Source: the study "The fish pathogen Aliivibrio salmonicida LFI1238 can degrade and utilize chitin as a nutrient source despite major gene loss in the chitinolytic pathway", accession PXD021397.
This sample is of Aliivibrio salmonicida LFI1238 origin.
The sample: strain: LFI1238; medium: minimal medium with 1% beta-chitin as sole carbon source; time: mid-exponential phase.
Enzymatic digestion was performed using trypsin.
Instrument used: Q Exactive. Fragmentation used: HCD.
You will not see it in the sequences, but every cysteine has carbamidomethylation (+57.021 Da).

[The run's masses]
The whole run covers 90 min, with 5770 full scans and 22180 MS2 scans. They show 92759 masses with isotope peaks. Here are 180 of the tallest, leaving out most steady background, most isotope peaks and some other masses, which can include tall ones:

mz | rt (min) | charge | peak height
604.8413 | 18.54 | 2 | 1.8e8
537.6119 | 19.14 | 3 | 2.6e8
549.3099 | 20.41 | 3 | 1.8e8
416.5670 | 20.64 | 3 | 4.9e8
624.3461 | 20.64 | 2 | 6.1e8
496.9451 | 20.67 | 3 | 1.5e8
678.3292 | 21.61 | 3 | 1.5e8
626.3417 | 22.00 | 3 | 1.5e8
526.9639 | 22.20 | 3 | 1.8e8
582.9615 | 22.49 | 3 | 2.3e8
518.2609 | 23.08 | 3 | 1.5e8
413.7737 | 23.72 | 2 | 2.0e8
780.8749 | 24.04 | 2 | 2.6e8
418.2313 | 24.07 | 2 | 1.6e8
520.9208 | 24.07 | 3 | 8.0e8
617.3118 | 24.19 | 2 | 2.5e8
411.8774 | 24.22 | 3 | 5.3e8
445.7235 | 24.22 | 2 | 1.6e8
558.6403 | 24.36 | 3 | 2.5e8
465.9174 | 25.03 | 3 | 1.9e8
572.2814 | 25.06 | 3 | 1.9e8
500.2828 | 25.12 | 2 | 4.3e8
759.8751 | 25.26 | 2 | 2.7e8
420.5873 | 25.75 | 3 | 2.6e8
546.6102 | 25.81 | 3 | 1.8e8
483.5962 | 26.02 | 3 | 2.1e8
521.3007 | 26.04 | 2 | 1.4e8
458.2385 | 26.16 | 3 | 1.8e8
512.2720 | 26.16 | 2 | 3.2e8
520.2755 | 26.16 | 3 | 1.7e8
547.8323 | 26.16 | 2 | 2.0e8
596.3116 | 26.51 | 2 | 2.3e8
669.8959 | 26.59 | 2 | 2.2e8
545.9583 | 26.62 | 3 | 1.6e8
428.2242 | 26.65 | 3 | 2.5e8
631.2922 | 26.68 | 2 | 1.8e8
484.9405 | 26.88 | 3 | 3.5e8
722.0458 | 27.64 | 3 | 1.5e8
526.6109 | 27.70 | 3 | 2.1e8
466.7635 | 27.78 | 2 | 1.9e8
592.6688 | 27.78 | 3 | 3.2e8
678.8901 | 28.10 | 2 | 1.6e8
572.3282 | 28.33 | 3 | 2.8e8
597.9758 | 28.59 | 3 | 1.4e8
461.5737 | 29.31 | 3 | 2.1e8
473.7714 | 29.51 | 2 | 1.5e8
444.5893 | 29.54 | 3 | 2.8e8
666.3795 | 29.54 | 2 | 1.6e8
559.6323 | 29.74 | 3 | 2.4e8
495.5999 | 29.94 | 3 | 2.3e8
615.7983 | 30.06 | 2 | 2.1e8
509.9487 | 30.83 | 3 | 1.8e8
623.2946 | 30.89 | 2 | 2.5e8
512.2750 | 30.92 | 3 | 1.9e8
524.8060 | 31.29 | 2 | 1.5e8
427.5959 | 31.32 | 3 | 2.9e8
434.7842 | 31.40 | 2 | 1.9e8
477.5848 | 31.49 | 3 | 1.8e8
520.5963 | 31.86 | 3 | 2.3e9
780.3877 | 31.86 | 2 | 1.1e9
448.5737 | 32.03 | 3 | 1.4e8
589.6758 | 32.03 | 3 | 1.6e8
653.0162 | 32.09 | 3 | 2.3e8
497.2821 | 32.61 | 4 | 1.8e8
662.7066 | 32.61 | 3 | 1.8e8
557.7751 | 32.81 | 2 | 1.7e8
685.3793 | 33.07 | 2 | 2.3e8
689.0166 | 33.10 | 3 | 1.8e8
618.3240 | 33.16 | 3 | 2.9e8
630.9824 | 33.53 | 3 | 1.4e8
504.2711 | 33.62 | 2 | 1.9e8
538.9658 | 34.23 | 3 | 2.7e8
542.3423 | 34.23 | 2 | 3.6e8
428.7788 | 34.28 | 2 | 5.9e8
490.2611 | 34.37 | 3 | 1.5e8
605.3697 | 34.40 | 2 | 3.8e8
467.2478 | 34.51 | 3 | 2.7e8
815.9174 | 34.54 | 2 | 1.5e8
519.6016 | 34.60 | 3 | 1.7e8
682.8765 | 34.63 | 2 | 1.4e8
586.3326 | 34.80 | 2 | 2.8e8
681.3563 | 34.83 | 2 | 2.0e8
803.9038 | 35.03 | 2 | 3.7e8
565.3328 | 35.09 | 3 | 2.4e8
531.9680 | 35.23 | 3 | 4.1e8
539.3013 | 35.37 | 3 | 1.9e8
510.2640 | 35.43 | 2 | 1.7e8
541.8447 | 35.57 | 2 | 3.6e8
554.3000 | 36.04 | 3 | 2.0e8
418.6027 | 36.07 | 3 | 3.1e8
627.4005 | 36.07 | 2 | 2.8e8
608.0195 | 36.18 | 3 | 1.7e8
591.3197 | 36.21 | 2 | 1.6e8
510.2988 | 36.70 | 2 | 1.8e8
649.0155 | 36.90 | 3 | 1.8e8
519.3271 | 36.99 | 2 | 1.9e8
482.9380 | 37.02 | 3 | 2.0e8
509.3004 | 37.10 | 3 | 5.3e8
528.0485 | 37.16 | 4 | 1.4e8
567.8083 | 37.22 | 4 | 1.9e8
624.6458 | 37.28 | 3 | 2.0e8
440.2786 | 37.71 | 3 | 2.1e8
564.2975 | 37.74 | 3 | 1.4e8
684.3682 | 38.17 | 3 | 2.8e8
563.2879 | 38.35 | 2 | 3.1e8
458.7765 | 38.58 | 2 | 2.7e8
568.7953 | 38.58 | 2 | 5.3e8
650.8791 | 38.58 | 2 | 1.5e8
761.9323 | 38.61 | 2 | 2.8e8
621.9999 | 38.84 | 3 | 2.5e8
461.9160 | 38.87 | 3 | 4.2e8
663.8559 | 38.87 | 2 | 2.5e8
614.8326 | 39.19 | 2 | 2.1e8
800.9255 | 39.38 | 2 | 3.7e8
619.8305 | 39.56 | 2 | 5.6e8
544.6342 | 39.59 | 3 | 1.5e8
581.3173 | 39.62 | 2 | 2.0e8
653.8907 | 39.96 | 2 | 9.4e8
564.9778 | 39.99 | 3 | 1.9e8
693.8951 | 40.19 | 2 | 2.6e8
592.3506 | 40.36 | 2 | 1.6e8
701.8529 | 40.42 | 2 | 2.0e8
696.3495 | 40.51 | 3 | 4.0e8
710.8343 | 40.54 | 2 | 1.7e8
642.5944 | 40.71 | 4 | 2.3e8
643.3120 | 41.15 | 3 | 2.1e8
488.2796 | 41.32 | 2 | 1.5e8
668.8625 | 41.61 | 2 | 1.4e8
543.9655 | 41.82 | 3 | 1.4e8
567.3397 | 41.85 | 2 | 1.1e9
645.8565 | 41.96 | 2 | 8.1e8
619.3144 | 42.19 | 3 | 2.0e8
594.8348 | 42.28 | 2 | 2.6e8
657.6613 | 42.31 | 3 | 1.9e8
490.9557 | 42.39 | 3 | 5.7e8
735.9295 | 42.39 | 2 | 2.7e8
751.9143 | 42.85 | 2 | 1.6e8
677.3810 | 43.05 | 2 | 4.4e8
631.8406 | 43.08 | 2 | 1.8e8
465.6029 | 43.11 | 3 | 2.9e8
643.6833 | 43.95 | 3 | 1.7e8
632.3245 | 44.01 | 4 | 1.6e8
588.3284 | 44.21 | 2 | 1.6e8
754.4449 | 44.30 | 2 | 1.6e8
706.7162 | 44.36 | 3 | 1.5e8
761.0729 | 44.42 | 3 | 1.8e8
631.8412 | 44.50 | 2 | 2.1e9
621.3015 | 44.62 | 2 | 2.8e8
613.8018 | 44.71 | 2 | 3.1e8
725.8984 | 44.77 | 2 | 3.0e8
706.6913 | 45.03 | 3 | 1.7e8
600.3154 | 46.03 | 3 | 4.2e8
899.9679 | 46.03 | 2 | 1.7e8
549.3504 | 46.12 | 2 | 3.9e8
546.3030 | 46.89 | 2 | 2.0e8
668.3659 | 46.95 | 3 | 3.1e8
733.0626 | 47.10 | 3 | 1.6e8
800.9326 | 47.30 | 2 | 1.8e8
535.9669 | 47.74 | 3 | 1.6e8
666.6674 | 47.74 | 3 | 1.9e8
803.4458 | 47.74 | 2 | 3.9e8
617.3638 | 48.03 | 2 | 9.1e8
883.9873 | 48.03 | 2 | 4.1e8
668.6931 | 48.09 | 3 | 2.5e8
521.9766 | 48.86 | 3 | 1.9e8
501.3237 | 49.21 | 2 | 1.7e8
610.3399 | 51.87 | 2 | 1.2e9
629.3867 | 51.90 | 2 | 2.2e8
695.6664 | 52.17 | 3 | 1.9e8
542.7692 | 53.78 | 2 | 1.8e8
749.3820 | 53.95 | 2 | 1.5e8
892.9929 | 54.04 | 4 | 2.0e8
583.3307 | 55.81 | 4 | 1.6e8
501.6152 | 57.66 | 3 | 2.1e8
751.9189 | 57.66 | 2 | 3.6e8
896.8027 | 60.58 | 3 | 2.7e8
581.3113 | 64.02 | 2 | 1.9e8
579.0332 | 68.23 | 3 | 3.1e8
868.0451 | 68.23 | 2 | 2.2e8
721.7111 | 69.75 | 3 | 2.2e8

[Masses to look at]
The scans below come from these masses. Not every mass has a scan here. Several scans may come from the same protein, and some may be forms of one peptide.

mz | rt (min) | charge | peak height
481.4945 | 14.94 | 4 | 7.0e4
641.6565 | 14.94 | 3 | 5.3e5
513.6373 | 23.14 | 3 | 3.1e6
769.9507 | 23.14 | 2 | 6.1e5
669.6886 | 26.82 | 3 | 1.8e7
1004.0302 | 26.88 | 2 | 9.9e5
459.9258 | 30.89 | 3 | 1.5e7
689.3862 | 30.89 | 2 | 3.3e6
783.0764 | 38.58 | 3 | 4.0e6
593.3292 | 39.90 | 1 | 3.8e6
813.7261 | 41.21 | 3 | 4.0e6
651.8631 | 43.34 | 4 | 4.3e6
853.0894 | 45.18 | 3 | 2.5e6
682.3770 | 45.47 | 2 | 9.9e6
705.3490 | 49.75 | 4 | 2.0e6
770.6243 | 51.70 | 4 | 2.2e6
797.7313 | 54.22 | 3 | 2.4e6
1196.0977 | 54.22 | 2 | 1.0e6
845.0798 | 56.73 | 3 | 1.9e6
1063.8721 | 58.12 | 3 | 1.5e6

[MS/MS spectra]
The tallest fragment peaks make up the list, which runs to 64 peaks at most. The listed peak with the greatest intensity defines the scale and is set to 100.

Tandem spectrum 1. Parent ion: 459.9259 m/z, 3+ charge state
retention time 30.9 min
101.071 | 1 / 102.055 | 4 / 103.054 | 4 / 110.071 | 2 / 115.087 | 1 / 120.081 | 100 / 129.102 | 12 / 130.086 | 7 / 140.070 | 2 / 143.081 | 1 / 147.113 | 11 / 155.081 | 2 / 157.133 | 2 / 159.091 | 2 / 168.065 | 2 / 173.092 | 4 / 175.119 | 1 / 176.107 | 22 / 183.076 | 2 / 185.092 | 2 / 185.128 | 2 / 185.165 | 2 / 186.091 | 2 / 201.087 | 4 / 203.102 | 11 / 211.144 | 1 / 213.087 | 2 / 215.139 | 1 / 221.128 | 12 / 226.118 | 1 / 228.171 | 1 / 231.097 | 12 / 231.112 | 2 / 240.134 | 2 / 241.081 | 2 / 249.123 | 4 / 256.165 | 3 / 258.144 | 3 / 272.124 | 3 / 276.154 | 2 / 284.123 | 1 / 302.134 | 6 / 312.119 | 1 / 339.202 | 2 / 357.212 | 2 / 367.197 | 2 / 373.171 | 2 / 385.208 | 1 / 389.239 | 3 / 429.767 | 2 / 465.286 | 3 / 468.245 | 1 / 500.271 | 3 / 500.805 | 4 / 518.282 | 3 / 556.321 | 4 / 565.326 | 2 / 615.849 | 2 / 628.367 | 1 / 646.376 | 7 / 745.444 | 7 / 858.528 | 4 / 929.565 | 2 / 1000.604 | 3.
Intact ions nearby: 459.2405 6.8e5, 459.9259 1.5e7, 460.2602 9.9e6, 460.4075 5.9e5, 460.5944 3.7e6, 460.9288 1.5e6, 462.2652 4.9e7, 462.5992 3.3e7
First choice: FTEAALVKELEK 0.99
Source protein: DNA topoisomerase 1 (topA, B6EJI6)
Fragment annotation:
| m/z | ion |
|---|---|
| 120.081 | imm. F |
| 129.102 | y1-H2O |
| 221.128 | a2 |
| 231.097 | TE internal |
| 147.113 | y1 |
| 203.102 | TE-CO internal |
| 130.086 | y1-NH3 |
| 646.376 | y5 |
| 745.444 | y6 |
| 302.134 | TEA internal |
| 102.055 | imm. E |
| 500.805 | y9^2 |
| 173.092 | EA-CO internal |
| 556.321 | y10-H2O^2 |
| 858.528 | y7 |
| 249.123 | b2 |
| 201.087 | EA internal |
| 272.124 | EAA internal |
| 500.271 | y4-H2O |
| 258.144 | y2-H2O |
| 518.282 | y4 |
| 465.286 | y8^2 |
| 1000.604 | y9 |
| 389.239 | y3 |
| 256.165 | AAL internal |
| 231.112 | b2-H2O |
| 565.326 | y10^2 |
| 157.133 | AL-CO internal |
| 929.565 | y8 |
| 615.849 | y11^2 |
| 373.171 | TEAA internal |
| 183.076 | EA-H2O internal |
| 429.767 | y7^2 |
| 357.212 | VKE internal |
| 276.154 | y2 |
| 339.202 | VKE-H2O internal |
| 213.087 | TE-H2O internal |
| 185.128 | AL internal |
| 228.171 | VK internal |
| 284.123 | TEA-H2O internal |
| 115.087 | AA-CO internal |
| 385.208 | EAAL internal |
| 143.081 | AA internal |
| 628.367 | y5-H2O |

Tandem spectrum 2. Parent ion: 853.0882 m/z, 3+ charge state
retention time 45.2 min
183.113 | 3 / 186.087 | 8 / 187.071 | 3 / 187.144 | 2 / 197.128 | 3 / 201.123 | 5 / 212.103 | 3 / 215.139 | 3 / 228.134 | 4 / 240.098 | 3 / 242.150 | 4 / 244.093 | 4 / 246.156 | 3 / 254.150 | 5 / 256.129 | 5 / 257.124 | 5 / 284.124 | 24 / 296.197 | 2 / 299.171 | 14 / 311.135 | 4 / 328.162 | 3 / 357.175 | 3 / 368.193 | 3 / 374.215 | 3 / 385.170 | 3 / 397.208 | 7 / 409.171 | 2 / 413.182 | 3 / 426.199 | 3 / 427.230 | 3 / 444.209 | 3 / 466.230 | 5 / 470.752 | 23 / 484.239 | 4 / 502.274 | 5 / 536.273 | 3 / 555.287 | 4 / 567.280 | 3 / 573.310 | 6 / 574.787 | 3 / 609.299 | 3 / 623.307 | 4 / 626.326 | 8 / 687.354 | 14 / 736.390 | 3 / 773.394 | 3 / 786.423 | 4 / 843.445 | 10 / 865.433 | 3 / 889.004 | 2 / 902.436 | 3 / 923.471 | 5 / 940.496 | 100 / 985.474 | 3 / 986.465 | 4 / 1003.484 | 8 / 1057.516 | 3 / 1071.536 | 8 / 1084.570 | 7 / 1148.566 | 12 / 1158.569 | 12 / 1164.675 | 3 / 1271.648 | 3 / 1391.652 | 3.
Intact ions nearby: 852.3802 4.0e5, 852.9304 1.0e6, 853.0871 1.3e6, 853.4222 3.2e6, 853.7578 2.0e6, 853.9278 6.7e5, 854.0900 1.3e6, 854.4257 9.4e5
First choice: NAIQQAFETPGELSMPGVNAQQAR 0.99
Source protein: DNA topoisomerase 1 (topA, B6EJI6)
Fragment annotation:
| m/z | ion |
|---|---|
| 940.496 | y9 |
| 284.124 | PGE internal |
| 470.752 | y9^2 |
| 299.171 | b3 |
| 687.354 | y6 |
| 1158.569 | y11 |
| 843.445 | y8 |
| 186.087 | b2 |
| 1071.536 | y10 |
| 626.326 | b6 |
| 1003.484 | b9 |
| 397.208 | PGEL internal |
| 573.310 | y5 |
| 201.123 | LS internal |
| 257.124 | QQ internal |
| 923.471 | y9-NH3 |
| 254.150 | PGV internal |
| 256.129 | TPG internal |
| 502.274 | y4 |
| 786.423 | y7 |
| 986.465 | b9-NH3 |
| 484.239 | PGELS internal |
| 555.287 | b5 |
| 242.150 | IQ internal |
| 374.215 | y3 |
| 902.436 | b8 |
| 385.170 | ETPG internal |
| 985.474 | b9-H2O |
| 609.299 | b6-NH3 |
| 536.273 | y10^2 |
| 328.162 | QQA internal |
| 183.113 | LS-H2O internal |
| 187.071 | GE internal |
| 427.230 | b4 |
| 773.394 | b7 |
| 1271.648 | y12 |
| 246.156 | y2 |
| 368.193 | PGVN internal |

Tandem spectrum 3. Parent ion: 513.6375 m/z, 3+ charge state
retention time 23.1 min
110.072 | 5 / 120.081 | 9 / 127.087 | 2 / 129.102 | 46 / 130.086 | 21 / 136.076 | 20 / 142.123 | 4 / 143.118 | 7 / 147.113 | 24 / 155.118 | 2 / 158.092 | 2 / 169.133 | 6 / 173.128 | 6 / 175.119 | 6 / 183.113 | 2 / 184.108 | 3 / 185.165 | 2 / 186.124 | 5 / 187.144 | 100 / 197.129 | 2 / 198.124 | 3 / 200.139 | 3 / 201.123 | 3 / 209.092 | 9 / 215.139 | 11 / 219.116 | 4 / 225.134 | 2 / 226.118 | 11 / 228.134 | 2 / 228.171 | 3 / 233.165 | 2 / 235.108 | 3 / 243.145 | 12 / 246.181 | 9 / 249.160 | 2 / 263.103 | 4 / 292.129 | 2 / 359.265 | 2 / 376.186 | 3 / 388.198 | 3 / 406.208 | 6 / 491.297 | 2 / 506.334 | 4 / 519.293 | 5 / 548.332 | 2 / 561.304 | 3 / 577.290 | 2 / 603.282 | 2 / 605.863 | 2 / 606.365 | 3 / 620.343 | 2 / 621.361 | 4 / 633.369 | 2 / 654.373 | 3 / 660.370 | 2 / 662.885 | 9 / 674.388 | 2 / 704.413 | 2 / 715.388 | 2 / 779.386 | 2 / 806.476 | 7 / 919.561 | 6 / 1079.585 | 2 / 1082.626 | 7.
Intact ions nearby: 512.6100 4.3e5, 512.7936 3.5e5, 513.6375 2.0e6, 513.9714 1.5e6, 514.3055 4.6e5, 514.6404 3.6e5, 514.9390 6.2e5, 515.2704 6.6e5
First choice: TINKYLGKDFIVK 0.99
Source protein: DNA topoisomerase 1 (topA, B6EJI6)
Fragment annotation:
| m/z | ion |
|---|---|
| 187.144 | a2 |
| 129.102 | y1-H2O |
| 147.113 | y1 |
| 130.086 | y1-NH3 |
| 136.076 | imm. Y |
| 243.145 | NK internal |
| 215.139 | b2 |
| 120.081 | imm. F |
| 662.885 | y11^2 |
| 246.181 | y2 |
| 1082.626 | y9 |
| 806.476 | y7 |
| 406.208 | NKY internal |
| 919.561 | y8 |
| 519.293 | INKY internal |
| 186.124 | GK internal |
| 621.361 | y5 |
| 506.334 | y4 |
| 263.103 | DF internal |
| 376.186 | DFI internal |
| 200.139 | IN-CO internal |
| 235.108 | DF-CO internal |
| 606.365 | y10^2 isotope |
| 654.373 | y11-NH3^2 |
| 228.171 | y2-H2O |
| 605.863 | y10^2 |
| 197.129 | b2-H2O |
| 620.343 | b5 |
| 359.265 | y3 |
| 228.134 | IN internal |

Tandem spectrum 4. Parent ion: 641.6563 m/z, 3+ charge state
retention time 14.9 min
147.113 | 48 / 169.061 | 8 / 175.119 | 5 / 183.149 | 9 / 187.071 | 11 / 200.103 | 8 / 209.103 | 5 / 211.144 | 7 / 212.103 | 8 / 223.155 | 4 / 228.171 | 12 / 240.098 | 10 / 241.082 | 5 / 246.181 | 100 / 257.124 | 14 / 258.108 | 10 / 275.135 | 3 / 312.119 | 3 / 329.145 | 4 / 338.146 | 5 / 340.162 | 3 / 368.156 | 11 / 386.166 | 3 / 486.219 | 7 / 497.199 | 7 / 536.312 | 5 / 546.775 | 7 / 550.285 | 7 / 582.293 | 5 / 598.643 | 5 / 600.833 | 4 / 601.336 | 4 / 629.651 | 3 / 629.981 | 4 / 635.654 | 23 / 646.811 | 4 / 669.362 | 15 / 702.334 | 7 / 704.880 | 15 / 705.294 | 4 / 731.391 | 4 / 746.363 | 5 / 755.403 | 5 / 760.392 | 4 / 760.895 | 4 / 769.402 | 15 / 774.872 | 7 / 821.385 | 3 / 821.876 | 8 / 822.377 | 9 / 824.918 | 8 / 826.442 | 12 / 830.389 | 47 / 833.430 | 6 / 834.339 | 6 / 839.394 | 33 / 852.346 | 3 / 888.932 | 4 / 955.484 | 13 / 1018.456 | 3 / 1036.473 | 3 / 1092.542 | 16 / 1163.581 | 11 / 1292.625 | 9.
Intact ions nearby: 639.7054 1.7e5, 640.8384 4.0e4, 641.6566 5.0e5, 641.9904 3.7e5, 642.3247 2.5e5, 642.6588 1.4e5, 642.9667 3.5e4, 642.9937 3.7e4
First choice: EGAQEAHEAIRPSSVDVK 0.99
Source protein: DNA topoisomerase 1 (topA, B6EJI6)
Fragment annotation:
| m/z | ion |
|---|---|
| 246.181 | y2 |
| 147.113 | y1 |
| 830.389 | b16-H2O^2 |
| 839.394 | b16^2 |
| 635.654 | p-H2O^3 |
| 669.362 | y12^2 |
| 769.402 | y14^2 |
| 704.880 | y13^2 |
| 257.124 | GAQ internal |
| 228.171 | y2-H2O |
| 368.156 | b4-H2O |
| 187.071 | b2 |
| 240.098 | b3-H2O |
| 258.108 | b3 |
| 824.918 | y15-NH3^2 |
| 169.061 | b2-H2O |
| 200.103 | AQ internal |
| 486.219 | PSSVD internal |
| 497.199 | b5-H2O |
| 833.430 | y15^2 |
| 834.339 | b8-H2O |
| 536.312 | y10^2 |
| 598.643 | y17^3 |
| 338.146 | EAH internal |
| 209.103 | AH internal |
| 601.336 | y11^2 isotope |
| 600.833 | y11^2 |
| 705.294 | b7-H2O |
| 731.391 | y7 |
| 329.145 | AQE internal |
| 760.895 | y14-NH3^2 |
| 760.392 | y14-H2O^2 |
| 888.932 | b17^2 |
| 386.166 | b4 |
| 852.346 | b8 |
| 1036.473 | b10 |
| 1018.456 | b10-H2O |

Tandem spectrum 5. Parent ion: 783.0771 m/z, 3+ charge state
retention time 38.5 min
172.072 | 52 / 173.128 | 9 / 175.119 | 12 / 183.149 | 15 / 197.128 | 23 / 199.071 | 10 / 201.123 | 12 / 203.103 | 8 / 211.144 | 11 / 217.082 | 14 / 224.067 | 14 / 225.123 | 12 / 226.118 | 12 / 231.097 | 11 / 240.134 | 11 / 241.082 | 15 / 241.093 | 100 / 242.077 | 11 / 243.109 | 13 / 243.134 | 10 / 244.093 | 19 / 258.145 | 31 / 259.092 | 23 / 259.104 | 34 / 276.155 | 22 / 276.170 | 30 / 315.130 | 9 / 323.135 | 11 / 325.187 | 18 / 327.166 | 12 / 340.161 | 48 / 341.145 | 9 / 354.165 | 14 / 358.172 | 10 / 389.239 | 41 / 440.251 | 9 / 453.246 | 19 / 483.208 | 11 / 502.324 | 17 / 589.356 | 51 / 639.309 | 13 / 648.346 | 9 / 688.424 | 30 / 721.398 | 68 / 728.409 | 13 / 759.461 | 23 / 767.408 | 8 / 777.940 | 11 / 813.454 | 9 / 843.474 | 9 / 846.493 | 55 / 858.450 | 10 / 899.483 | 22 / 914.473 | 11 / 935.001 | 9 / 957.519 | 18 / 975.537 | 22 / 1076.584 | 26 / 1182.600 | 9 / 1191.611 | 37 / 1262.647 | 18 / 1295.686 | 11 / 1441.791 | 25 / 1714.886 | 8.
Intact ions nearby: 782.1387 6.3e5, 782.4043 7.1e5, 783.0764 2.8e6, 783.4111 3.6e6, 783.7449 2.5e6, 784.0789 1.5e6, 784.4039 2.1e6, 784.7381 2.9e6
First choice: NGSVFKPLNQADTESAVSILEK 0.99
Source protein: DNA topoisomerase 1 (topA, B6EJI6)
Fragment annotation:
| m/z | ion |
|---|---|
| 241.093 | b3-H2O |
| 846.493 | y8 |
| 172.072 | b2 |
| 589.356 | y5 |
| 340.161 | b4-H2O |
| 389.239 | y3 |
| 1191.611 | y11 |
| 259.104 | b3 |
| 258.145 | y2-H2O |
| 276.170 | FK internal |
| 688.424 | y6 |
| 1076.584 | y10 |
| 759.461 | y7 |
| 276.155 | y2 |
| 975.537 | y9 |
| 453.246 | PLNQ internal |
| 325.187 | PLN internal |
| 957.519 | b9 |
| 1262.647 | y12 |
| 502.324 | y4 |
| 183.149 | PL-CO internal |
| 217.082 | DT internal |
| 639.309 | PLNQAD internal |
| 243.109 | NQ internal |
| 225.123 | LE-H2O internal |
| 201.123 | SI internal |
| 231.097 | TE internal |
| 211.144 | PL internal |
| 242.077 | b3-NH3 |
| 358.172 | b4 |
| 199.071 | DT-H2O internal |
| 243.134 | LE internal |
| 173.128 | SI-CO internal |
| 341.145 | b4-NH3 |
| 315.130 | QAD internal |
| 843.474 | b8 |
| 203.103 | TE-CO internal |
| 1714.886 | y16 |

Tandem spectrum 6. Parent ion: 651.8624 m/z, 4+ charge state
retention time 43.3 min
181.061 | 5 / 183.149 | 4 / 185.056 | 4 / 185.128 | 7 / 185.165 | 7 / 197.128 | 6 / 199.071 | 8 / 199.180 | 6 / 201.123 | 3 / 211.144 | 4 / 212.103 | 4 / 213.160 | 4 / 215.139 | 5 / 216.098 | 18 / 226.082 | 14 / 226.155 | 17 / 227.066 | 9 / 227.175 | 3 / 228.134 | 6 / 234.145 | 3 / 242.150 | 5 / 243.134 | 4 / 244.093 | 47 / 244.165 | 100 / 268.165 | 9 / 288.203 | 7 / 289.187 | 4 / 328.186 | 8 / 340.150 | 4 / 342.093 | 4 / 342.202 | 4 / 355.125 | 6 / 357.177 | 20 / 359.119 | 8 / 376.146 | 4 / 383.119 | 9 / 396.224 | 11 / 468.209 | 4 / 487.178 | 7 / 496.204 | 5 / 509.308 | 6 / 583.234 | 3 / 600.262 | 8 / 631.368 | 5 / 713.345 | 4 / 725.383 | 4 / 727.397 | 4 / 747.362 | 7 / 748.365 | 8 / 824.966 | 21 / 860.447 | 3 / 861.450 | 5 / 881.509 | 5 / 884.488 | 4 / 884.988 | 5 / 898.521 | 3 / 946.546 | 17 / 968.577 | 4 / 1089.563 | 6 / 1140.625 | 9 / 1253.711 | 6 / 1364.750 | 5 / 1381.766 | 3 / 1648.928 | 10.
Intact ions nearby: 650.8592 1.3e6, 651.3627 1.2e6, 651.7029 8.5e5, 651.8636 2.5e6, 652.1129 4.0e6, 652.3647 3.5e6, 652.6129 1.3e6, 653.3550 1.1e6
First choice: NEDQLLPAVQLGDKLKLEQLDPK 0.90
Source protein: DNA topoisomerase 1 (topA, B6EJI6)
Fragment annotation:
| m/z | ion |
|---|---|
| 244.165 | y2 |
| 244.093 | b2 |
| 357.177 | DQL internal |
| 216.098 | a2 |
| 946.546 | y17^2 |
| 226.155 | y2-H2O |
| 226.082 | b2-H2O |
| 396.224 | PAVQ internal |
| 227.066 | b2-NH3 |
| 268.165 | PAV internal |
| 600.262 | b5 |
| 359.119 | b3 |
| 487.178 | b4 |
| 509.308 | PAVQL internal |
| 228.134 | VQ internal |
| 199.180 | LL-CO internal |
| 631.368 | y17^3 |
| 215.139 | LE-CO internal |
| 242.150 | QL internal |
| 211.144 | LP internal |
| 243.134 | LE internal |
| 713.345 | b6 |
| 183.149 | LP-CO internal |
| 342.093 | b3-NH3 |
| 227.175 | LL internal |
| 583.234 | b5-NH3 |

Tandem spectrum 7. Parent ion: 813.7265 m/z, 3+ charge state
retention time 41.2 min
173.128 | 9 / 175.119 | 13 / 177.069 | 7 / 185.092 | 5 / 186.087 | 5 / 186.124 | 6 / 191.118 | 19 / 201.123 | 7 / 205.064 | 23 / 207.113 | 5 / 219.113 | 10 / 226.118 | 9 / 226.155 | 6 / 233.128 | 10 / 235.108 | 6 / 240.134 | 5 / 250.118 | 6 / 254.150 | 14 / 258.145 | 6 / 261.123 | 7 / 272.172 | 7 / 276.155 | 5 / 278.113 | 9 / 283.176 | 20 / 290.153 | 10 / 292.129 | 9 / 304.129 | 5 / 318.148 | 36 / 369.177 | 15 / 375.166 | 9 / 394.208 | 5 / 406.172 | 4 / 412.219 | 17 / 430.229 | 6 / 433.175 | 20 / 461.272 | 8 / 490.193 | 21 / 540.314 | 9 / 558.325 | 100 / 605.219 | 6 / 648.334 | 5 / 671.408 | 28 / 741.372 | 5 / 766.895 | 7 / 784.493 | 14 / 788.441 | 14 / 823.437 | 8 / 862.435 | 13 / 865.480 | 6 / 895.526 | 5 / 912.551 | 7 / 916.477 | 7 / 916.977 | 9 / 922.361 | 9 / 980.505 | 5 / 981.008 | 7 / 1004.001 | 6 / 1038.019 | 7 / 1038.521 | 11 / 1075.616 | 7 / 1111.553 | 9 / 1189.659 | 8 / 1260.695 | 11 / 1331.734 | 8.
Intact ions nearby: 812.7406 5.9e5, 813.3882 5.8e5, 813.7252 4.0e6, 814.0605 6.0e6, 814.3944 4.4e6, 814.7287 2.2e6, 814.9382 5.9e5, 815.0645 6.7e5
First choice: M[Oxidation]GIDPYNDWAANYQILPGKEK 0.99
Source protein: DNA topoisomerase 1 (topA, B6EJI6)
Fragment annotation:
| m/z | ion |
|---|---|
| 558.325 | y5 |
| 318.148 | b3 |
| 671.408 | y6 |
| 205.064 | b2 |
| 490.193 | DPYN internal |
| 283.176 | PGK internal |
| 433.175 | b4 |
| 412.219 | PGKE internal |
| 369.177 | b4-CH4SO |
| 254.150 | b3-CH4SO |
| 784.493 | y7 |
| 1260.695 | y11 |
| 233.128 | PY-CO internal |
| 290.153 | a3 |
| 922.361 | b8 |
| 292.129 | YQ internal |
| 278.113 | YN internal |
| 540.314 | y5-H2O |
| 375.166 | PYN internal |
| 1331.734 | y12 |
| 461.272 | y4 |
| 1189.659 | y10 |
| 1075.616 | y9 |
| 177.069 | a2 |
| 912.551 | y8 |
| 261.123 | PY internal |
| 258.145 | y2-H2O |
| 250.118 | YN-CO internal |
| 186.124 | GK internal |
| 1004.001 | y17^2 |
| 276.155 | y2 |
| 895.526 | y8-NH3 |
| 186.087 | AN internal |
| 406.172 | NYQ internal |

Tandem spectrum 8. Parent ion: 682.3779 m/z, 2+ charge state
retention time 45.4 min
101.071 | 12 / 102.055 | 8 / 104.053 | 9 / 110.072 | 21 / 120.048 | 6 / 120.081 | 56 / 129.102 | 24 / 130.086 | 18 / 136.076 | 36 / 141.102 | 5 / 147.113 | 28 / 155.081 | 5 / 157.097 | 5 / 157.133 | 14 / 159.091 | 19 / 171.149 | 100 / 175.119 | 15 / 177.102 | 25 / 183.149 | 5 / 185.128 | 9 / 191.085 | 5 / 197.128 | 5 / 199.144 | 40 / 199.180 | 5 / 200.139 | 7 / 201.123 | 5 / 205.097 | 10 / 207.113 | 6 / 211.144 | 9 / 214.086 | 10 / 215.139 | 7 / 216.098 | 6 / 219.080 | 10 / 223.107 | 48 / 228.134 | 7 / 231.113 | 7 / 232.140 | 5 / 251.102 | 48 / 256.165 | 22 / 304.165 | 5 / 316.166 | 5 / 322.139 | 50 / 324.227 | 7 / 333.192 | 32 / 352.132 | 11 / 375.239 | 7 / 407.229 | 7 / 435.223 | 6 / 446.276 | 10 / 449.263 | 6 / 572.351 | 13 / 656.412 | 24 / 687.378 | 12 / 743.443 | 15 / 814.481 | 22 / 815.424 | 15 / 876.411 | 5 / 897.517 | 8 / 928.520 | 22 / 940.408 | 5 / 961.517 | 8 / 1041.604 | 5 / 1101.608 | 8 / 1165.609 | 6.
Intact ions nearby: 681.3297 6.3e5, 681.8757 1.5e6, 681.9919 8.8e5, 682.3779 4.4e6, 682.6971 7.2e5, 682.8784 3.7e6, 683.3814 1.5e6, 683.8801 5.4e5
First choice: VVGFM[Oxidation]ASPLLWK 0.99
Source protein: DNA topoisomerase 1 (topA, B6EJI6)
Fragment annotation:
| m/z | ion |
|---|---|
| 171.149 | a2 |
| 120.081 | imm. F |
| 199.144 | b2 |
| 333.192 | y2 |
| 147.113 | y1 |
| 177.102 | GF-CO internal |
| 129.102 | y1-H2O |
| 656.412 | y5 |
| 814.481 | y7 |
| 256.165 | b3 |
| 159.091 | imm. W |
| 130.086 | y1-NH3 |
| 743.443 | y6 |
| 352.132 | GFM[Oxidation] internal |
| 219.080 | M[Oxidation]A internal |
| 205.097 | GF internal |
| 446.276 | y3 |
| 211.144 | PL internal |
| 104.053 | imm. M |
| 1101.608 | y10-CH4SO |
| 961.517 | y8 |
| 897.517 | y8-CH4SO |
| 324.227 | PLL internal |
| 1165.609 | y10 |
| 183.149 | PL-CO internal |
| 316.166 | y2-NH3 |
| 304.165 | VGF internal |
| 191.085 | M[Oxidation]A-CO internal |
| 157.097 | VG internal |

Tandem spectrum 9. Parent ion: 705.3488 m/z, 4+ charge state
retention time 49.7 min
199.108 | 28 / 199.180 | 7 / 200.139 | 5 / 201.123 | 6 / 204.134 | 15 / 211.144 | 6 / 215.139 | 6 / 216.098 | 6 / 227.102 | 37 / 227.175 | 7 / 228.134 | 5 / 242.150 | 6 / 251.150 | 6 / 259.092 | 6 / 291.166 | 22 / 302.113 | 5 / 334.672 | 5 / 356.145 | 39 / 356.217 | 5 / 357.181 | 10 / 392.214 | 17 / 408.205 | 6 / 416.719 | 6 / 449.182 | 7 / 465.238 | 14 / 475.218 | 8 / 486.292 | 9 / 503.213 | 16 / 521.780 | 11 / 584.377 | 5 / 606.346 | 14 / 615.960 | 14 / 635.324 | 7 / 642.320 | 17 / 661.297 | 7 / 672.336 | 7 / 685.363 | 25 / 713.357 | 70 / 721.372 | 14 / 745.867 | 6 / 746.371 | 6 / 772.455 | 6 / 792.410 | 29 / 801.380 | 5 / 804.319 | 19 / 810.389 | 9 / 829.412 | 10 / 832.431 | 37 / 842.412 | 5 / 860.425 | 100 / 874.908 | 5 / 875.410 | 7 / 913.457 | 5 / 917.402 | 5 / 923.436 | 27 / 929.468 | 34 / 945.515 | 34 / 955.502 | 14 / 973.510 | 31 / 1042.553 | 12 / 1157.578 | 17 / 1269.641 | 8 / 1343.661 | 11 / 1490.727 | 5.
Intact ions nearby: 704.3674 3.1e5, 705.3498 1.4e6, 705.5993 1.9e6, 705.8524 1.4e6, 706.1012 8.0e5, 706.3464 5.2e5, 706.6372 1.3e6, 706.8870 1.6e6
First choice: EREINAFIPEEFWDIHADTLTSGK 0.99
Source protein: DNA topoisomerase 1 (topA, B6EJI6)
Fragment annotation:
| m/z | ion |
|---|---|
| 860.425 | b7 |
| 713.357 | b6 |
| 356.145 | PEE internal |
| 227.102 | PE internal |
| 832.431 | a7 |
| 929.468 | y9 |
| 945.515 | a8 |
| 973.510 | b8 |
| 792.410 | y8 |
| 199.108 | PE-CO internal |
| 923.436 | y16^2 |
| 685.363 | a6 |
| 291.166 | y3 |
| 804.319 | PEEFWD internal |
| 392.214 | y4 |
| 1157.578 | y11 |
| 642.320 | b5 |
| 503.213 | PEEF internal |
| 204.134 | y2 |
| 615.960 | y16^3 |
| 465.238 | y9^2 |
| 955.502 | b8-H2O |
| 606.346 | y6 |
| 721.372 | y7 |
| 1042.553 | y10 |
| 521.780 | y10^2 |
| 1343.661 | y12 |
| 357.181 | b6^2 |
| 810.389 | y14^2 |
| 672.336 | y12^2 |
| 875.410 | y15^2 isotope |
| 449.182 | FWD internal |
| 746.371 | y13^2 isotope |
| 215.139 | TL internal |
| 259.092 | EE internal |
| 745.867 | y13^2 |
| 211.144 | IP internal |
| 251.150 | IH internal |
| 874.908 | y15^2 |
| 801.380 | y14-H2O^2 |
| 228.134 | IN internal |
| 302.113 | WD internal |
| 842.412 | b7-H2O |
| 1490.727 | y13 |
| 200.139 | IN-CO internal |

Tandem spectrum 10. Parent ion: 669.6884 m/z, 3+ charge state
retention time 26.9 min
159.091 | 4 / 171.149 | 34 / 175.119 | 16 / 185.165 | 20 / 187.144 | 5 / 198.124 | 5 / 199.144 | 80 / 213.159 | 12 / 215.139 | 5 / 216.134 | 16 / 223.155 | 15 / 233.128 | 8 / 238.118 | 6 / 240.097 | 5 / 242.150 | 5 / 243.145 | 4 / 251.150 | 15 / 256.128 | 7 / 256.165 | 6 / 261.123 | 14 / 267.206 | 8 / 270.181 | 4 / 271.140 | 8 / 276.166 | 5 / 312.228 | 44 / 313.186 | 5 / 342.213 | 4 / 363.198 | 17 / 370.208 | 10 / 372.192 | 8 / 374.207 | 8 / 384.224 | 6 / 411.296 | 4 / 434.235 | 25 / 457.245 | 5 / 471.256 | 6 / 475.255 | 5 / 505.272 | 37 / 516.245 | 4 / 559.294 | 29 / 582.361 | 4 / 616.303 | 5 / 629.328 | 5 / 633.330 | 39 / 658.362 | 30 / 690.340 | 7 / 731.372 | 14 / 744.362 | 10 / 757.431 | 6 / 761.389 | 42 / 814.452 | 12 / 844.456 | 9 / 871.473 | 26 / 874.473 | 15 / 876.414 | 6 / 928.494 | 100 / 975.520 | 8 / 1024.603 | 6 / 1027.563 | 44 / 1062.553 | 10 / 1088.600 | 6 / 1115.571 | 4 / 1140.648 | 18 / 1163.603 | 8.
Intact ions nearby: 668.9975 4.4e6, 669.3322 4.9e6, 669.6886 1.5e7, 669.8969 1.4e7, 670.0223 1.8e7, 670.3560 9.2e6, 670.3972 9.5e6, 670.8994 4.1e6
First choice: SKPSAPYITSTLQQAASTR 0.99
Source protein: DNA topoisomerase 1 (topA, B6EJI6)
Fragment annotation:
| m/z | ion |
|---|---|
| 761.389 | y7 |
| 633.330 | y6 |
| 505.272 | y5 |
| 434.235 | y4 |
| 363.198 | y3 |
| 216.134 | b2 |
| 175.119 | y1 |
| 874.473 | y8 |
| 261.123 | PY internal |
| 731.372 | b7 |
| 744.362 | y7-NH3 |
| 370.208 | LQQ internal |
| 1062.553 | y10 |
| 844.456 | b8 |
| 1163.603 | y11 |
| 374.207 | PYI internal |
| 271.140 | QAA internal |
| 233.128 | PY-CO internal |
| 975.520 | y9 |
| 372.192 | y7-H2O^2 |
| 256.128 | PSA internal |
| 471.256 | b5 |
| 238.118 | PSA-H2O internal |
| 384.224 | KPSA internal |
| 276.166 | y2 |
| 475.255 | PYIT internal |
| 215.139 | IT internal |
| 242.150 | LQ internal |
| 187.144 | IT-CO internal |
| 629.328 | PSAPYI internal |
| 198.124 | b2-H2O |
| 616.303 | y6-NH3 |
| 313.186 | b3 |
| 516.245 | PSAPY internal |
| 1115.571 | b11-H2O |
Probably mixed in: VVIVGGGVVGANAAR (2+, m/z 669.90): b2 199.144, b3 312.228, b4 411.296, y6 559.294, b7 582.361, y7 658.362, y8 757.431, y9 814.452, y10 871.473, y11 928.494, y12 1027.563, y13 1140.648

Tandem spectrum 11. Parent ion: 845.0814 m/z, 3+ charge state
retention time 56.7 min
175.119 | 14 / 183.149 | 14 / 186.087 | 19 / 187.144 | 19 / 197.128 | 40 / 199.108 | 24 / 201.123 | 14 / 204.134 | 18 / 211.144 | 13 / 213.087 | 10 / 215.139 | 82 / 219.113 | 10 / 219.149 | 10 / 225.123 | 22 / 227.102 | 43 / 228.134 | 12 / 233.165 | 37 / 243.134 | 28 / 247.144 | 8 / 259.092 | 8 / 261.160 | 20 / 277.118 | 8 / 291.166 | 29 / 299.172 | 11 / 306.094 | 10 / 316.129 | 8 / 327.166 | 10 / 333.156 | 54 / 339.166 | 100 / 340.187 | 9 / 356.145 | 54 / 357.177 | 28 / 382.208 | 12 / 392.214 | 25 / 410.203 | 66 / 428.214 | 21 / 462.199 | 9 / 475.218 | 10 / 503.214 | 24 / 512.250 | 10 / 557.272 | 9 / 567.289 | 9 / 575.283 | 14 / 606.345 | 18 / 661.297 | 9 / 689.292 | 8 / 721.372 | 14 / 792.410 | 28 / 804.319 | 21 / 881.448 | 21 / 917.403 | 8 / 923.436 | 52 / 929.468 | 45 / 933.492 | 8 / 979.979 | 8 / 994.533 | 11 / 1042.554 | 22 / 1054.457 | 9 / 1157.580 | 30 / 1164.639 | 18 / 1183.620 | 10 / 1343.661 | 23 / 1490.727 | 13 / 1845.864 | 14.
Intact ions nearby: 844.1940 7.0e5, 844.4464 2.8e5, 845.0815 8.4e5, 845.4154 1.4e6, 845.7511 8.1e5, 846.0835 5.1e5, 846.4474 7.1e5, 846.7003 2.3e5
Relative to scan 9, the neutral mass is about 285.14 Da lighter. Shared peaks include scan 9's y7, y8, y9, y10, y11, y12, y13 and y16^2. Shifted by that mass: scan 9's b5 to 357.177 (b3 here), b6 to 428.214 (b4 here), b7 to 575.283 (b5 here).
First choice: EINAFIPEEFWDIHADTLTSGK 0.99
Source protein: DNA topoisomerase 1 (topA, B6EJI6)
Fragment annotation:
| m/z | ion |
|---|---|
| 339.166 | b3-H2O |
| 215.139 | a2 |
| 410.203 | b4-H2O |
| 333.156 | NAF internal |
| 356.145 | PEE internal |
| 923.436 | y16^2 |
| 929.468 | y9 |
| 227.102 | PE internal |
| 233.165 | FI-CO internal |
| 1157.580 | y11 |
| 291.166 | y3 |
| 243.134 | b2 |
| 357.177 | b3 |
| 792.410 | y8 |
| 392.214 | y4 |
| 503.214 | PEEF internal |
| 199.108 | PE-CO internal |
| 1343.661 | y12 |
| 225.123 | b2-H2O |
| 1042.554 | y10 |
| 804.319 | PEEFWD internal |
| 428.214 | b4 |
| 261.160 | FI internal |
| 186.087 | NA internal |
| 606.345 | y6 |
| 204.134 | y2 |
| 183.149 | IP-CO internal |
| 721.372 | y7 |
| 1845.864 | y16 |
| 575.283 | b5 |
| 1490.727 | y13 |
| 211.144 | IP internal |
| 228.134 | IN internal |
| 299.172 | INA internal |
| 219.113 | AF internal |
| 557.272 | b5-H2O |
| 340.187 | IPE internal |
| 979.979 | y17^2 |
| 277.118 | EF internal |
| 259.092 | EE internal |
| 689.292 | PEEFW internal |

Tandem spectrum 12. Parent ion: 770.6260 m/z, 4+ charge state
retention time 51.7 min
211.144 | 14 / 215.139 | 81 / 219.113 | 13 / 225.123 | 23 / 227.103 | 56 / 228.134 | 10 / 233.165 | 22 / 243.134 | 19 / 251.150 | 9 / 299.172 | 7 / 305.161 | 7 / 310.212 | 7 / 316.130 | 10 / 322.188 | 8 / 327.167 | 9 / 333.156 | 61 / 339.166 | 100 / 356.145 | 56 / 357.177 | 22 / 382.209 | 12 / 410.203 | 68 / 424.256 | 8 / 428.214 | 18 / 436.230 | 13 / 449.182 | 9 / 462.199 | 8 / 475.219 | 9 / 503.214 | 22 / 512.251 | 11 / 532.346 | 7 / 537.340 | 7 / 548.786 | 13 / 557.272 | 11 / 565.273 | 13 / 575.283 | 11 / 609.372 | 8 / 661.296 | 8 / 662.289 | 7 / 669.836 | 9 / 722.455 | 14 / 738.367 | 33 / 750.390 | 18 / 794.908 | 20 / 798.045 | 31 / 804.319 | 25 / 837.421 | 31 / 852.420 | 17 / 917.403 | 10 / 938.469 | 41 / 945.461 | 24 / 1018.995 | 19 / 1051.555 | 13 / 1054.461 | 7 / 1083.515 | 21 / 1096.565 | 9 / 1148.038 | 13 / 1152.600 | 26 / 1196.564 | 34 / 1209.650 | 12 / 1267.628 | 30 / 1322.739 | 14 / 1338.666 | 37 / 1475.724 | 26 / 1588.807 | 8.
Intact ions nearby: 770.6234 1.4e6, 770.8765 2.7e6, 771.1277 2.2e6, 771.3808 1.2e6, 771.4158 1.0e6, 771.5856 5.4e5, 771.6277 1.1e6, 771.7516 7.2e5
Relative to scan 11, the neutral mass is about 546.25 Da heavier. Shared peaks include scan 11's b2, b3, b4 and b5. Moved by the same mass: scan 11's y2 to 750.390 (y6 here), y3 to 837.421 (y7 here), y4 to 938.469 (y8 here), y6 to 1152.600 (y10 here), y7 to 1267.628 (y11 here).
First choice: EINAFIPEEFWDIHADTLTSGKENFR 0.99
Source protein: DNA topoisomerase 1 (topA, B6EJI6)
Fragment annotation:
| m/z | ion |
|---|---|
| 339.166 | b3-H2O |
| 215.139 | a2 |
| 410.203 | b4-H2O |
| 333.156 | NAF internal |
| 227.103 | PE internal |
| 356.145 | PEE internal |
| 938.469 | y8 |
| 1338.666 | y12 |
| 1196.564 | y20^2 |
| 738.367 | y13^2 |
| 837.421 | y7 |
| 798.045 | y20^3 |
| 1267.628 | y11 |
| 1475.724 | y13 |
| 1152.600 | y10 |
| 804.319 | PEEFWD internal |
| 945.461 | y16^2 |
| 225.123 | b2-H2O |
| 357.177 | b3 |
| 503.214 | PEEF internal |
| 1083.515 | y18^2 |
| 794.908 | y14^2 |
| 243.134 | b2 |
| 1018.995 | y17^2 |
| 750.390 | y6 |
| 428.214 | b4 |
| 852.420 | y15^2 |
| 211.144 | IP internal |
| 1051.555 | y9 |
| 565.273 | y4 |
| 436.230 | y3 |
| 219.113 | AF internal |
| 1148.038 | y19^2 |
| 557.272 | b5-H2O |
| 575.283 | b5 |
| 228.134 | IN internal |
| 449.182 | FWD internal |
| 669.836 | y12^2 |
| 251.150 | IH internal |
| 1588.807 | y14 |
| 322.188 | y2 |
| 305.161 | y2-NH3 |
| 299.172 | INA internal |

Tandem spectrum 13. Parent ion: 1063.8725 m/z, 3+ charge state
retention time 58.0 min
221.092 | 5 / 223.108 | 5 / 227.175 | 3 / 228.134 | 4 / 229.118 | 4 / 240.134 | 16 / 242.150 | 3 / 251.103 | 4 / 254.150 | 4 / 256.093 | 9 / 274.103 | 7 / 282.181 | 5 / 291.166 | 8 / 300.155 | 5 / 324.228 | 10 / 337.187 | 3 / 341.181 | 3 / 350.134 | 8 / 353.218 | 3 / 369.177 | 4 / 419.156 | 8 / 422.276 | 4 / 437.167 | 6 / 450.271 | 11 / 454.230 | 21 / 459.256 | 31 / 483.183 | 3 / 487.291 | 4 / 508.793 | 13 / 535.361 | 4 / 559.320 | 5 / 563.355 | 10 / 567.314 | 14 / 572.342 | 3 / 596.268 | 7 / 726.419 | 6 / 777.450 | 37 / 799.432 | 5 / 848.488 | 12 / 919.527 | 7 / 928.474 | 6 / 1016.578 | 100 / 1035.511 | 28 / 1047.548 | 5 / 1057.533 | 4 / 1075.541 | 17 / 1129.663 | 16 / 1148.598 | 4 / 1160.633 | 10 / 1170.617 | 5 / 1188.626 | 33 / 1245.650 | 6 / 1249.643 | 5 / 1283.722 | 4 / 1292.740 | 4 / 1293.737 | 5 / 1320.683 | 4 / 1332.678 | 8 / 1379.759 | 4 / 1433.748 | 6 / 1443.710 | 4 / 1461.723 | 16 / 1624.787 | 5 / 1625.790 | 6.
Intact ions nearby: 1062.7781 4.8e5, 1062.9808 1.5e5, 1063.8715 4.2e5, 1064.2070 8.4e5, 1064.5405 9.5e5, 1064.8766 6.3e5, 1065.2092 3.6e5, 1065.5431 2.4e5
First choice: EAVETLREFIGSEYGESYLPAAPIIYGSK 0.99
Source protein: DNA topoisomerase 1 (topA, B6EJI6)
Fragment annotation:
| m/z | ion |
|---|---|
| 1016.578 | y10 |
| 777.450 | y7 |
| 1188.626 | b10 |
| 454.230 | y4 |
| 1075.541 | b9 |
| 1129.663 | y11 |
| 240.134 | PAA internal |
| 1461.723 | b13 |
| 567.314 | y5 |
| 508.793 | y10^2 |
| 848.488 | y8 |
| 450.271 | PAAPI internal |
| 563.355 | PAAPII internal |
| 324.228 | PII internal |
| 1160.633 | a10 |
| 256.093 | GSE-H2O internal |
| 350.134 | EYG internal |
| 1332.678 | b12 |
| 291.166 | y3 |
| 919.527 | y9 |
| 274.103 | GSE internal |
| 1245.650 | b11 |
| 437.167 | GSEY internal |
| 1625.790 | b14 isotope |
| 928.474 | b8 |
| 799.432 | b7 |
| 1170.617 | b10-H2O |
| 223.108 | SY-CO internal |
| 1624.787 | b14 |
| 1047.548 | a9 |
| 282.181 | LPA internal |
| 221.092 | YG internal |
| 300.155 | b3 |
| 1379.759 | y13 |
| 1443.710 | b13-H2O |
| 229.118 | VE internal |
| 251.103 | SY internal |
| 1057.533 | b9-H2O |
| 487.291 | PIIY internal |
| 353.218 | LPAA internal |
| 337.187 | PAAP internal |
| 227.175 | II internal |

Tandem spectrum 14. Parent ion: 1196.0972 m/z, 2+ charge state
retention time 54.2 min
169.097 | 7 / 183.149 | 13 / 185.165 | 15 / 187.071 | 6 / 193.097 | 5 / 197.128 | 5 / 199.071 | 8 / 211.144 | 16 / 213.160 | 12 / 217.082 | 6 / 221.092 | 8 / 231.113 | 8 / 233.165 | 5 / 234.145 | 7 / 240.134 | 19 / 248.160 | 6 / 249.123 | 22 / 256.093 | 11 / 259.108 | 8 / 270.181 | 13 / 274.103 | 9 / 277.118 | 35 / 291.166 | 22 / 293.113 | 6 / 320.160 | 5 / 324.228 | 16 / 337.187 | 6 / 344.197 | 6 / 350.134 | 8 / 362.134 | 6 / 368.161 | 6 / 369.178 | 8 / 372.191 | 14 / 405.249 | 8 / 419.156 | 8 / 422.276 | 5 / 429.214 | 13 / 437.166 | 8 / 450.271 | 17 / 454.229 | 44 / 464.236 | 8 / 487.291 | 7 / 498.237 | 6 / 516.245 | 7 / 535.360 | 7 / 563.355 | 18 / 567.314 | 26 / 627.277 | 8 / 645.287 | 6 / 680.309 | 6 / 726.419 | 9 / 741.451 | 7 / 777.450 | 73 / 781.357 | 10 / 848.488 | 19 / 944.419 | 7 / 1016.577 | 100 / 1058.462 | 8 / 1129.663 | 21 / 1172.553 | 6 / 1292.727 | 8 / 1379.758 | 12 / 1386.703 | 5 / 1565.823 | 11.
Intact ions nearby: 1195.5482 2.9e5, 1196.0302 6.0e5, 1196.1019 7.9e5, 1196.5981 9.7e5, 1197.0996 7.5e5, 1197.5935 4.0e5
Compared with scan 13, this peptide measures about 798.42 Da lighter. The peaks in common include scan 13's y3, y4, y5, y7, y8, y10, y11 and y13. Moved by the same mass: that scan's b9 to 277.118 (b2 here).
First choice: EFIGSEYGESYLPAAPIIYGSK 0.99
Source protein: DNA topoisomerase 1 (topA, B6EJI6)
Fragment annotation:
| m/z | ion |
|---|---|
| 1016.577 | y10 |
| 777.450 | y7 |
| 454.229 | y4 |
| 277.118 | b2 |
| 567.314 | y5 |
| 249.123 | a2 |
| 291.166 | y3 |
| 1129.663 | y11 |
| 240.134 | PAA internal |
| 848.488 | y8 |
| 563.355 | PAAPII internal |
| 450.271 | PAAPI internal |
| 211.144 | LP internal |
| 324.228 | PII internal |
| 372.191 | b3-H2O |
| 183.149 | LP-CO internal |
| 429.214 | b4-H2O |
| 1379.758 | y13 |
| 1565.823 | y15 |
| 256.093 | GSE-H2O internal |
| 274.103 | GSE internal |
| 437.166 | GSEY internal |
| 221.092 | YG internal |
| 199.071 | SE-H2O internal |
| 1292.727 | y12 |
| 350.134 | EYG internal |
| 259.108 | b2-H2O |
| 169.097 | PA internal |
| 234.145 | y2 |
| 487.291 | PIIY internal |
| 516.245 | b5-H2O |
| 645.287 | b6-H2O |
| 217.082 | SE internal |
| 337.187 | PAAP internal |
| 187.071 | GE internal |
| 293.113 | EY internal |
| 193.097 | YG-CO internal |

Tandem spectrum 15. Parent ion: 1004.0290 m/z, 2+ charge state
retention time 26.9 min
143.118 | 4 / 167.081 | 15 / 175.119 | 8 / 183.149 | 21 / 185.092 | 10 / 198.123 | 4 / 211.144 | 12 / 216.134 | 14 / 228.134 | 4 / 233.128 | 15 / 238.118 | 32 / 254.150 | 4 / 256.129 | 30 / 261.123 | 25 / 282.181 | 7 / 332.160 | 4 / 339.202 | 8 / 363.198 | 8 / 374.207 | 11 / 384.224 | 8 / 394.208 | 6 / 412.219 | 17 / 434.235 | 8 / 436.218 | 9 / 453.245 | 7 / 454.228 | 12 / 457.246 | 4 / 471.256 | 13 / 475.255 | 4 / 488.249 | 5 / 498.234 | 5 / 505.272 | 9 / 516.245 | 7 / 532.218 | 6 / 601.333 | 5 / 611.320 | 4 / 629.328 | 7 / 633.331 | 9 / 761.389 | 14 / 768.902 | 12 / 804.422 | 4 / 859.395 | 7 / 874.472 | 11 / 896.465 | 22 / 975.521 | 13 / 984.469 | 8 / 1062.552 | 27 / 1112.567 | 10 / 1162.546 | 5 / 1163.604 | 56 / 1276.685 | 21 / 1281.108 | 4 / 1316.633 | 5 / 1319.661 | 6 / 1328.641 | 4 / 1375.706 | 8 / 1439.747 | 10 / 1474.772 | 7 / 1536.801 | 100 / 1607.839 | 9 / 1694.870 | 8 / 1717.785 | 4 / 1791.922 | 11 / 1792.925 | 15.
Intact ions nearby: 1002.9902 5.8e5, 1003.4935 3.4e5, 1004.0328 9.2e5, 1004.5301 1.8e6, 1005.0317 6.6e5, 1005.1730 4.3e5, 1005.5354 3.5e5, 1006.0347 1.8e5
Same neutral mass as scan 10, in a different charge state and at about the same time. Shared peaks include scan 10's y4, y5, y6, y7, y8, y9, y10 and y11.
First choice: SKPSAPYITSTLQQAASTR 0.99
Source protein: DNA topoisomerase 1 (topA, B6EJI6)
Fragment annotation:
| m/z | ion |
|---|---|
| 1536.801 | y14 |
| 1163.604 | y11 |
| 238.118 | PSA-H2O internal |
| 256.129 | PSA internal |
| 1062.552 | y10 |
| 261.123 | PY internal |
| 896.465 | y17^2 |
| 1276.685 | y12 |
| 1792.925 | y17 isotope |
| 233.128 | PY-CO internal |
| 167.081 | PS-H2O internal |
| 761.389 | y7 |
| 216.134 | b2 |
| 471.256 | b5 |
| 975.521 | y9 |
| 454.228 | b5-NH3 |
| 768.902 | y14^2 |
| 374.207 | PYI internal |
| 1791.922 | y17 |
| 874.472 | y8 |
| 185.092 | PS internal |
| 1439.747 | y13 |
| 633.331 | y6 |
| 505.272 | y5 |
| 1607.839 | y15 |
| 434.235 | y4 |
| 1694.870 | y16 |
| 363.198 | y3 |
| 175.119 | y1 |
| 384.224 | KPSA internal |
| 629.328 | PSAPYI internal |
| 453.245 | b5-H2O |
| 516.245 | PSAPY internal |
| 488.249 | y5-NH3 |
| 198.123 | b2-H2O |
| 475.255 | PYIT internal |
| 332.160 | APY internal |
| 804.422 | y15^2 |

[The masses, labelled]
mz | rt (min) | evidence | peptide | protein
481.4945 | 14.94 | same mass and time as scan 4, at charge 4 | EGAQEAHEAIRPSSVDVK | topA
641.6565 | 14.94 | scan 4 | EGAQEAHEAIRPSSVDVK | topA
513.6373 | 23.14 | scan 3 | TINKYLGKDFIVK | topA
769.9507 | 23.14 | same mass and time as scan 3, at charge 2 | TINKYLGKDFIVK | topA
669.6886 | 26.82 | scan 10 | SKPSAPYITSTLQQAASTR | topA
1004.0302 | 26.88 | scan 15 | SKPSAPYITSTLQQAASTR | topA
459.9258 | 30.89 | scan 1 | FTEAALVKELEK | topA
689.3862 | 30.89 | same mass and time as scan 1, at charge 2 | FTEAALVKELEK | topA
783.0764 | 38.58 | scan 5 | NGSVFKPLNQADTESAVSILEK | topA
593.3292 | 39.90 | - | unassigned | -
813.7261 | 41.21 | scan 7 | M[Oxidation]GIDPYNDWAANYQILPGKEK | topA
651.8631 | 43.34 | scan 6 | NEDQLLPAVQLGDKLKLEQLDPK | topA
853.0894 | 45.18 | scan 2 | NAIQQAFETPGELSMPGVNAQQAR | topA
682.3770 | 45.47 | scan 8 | VVGFM[Oxidation]ASPLLWK | topA
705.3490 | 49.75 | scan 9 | EREINAFIPEEFWDIHADTLTSGK | topA
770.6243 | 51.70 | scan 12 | EINAFIPEEFWDIHADTLTSGKENFR | topA
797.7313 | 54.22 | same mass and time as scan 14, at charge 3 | EFIGSEYGESYLPAAPIIYGSK | topA
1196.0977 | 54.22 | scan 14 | EFIGSEYGESYLPAAPIIYGSK | topA
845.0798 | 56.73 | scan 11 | EINAFIPEEFWDIHADTLTSGK | topA
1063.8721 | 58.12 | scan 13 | EAVETLREFIGSEYGESYLPAAPIIYGSK | topA

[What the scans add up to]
- Scans 1, 2, 3, 4, 5, 6, 7, 8, 9, 10, 11, 12, 13, 14 and 15: 14 peptides of DNA topoisomerase 1 (topA, B6EJI6). These scans cover residues 16-28, 77-97, 151-174, 180-191, 214-241, 248-269, 284-302, 336-382, 450-472 and 482-493 of its 879 residues.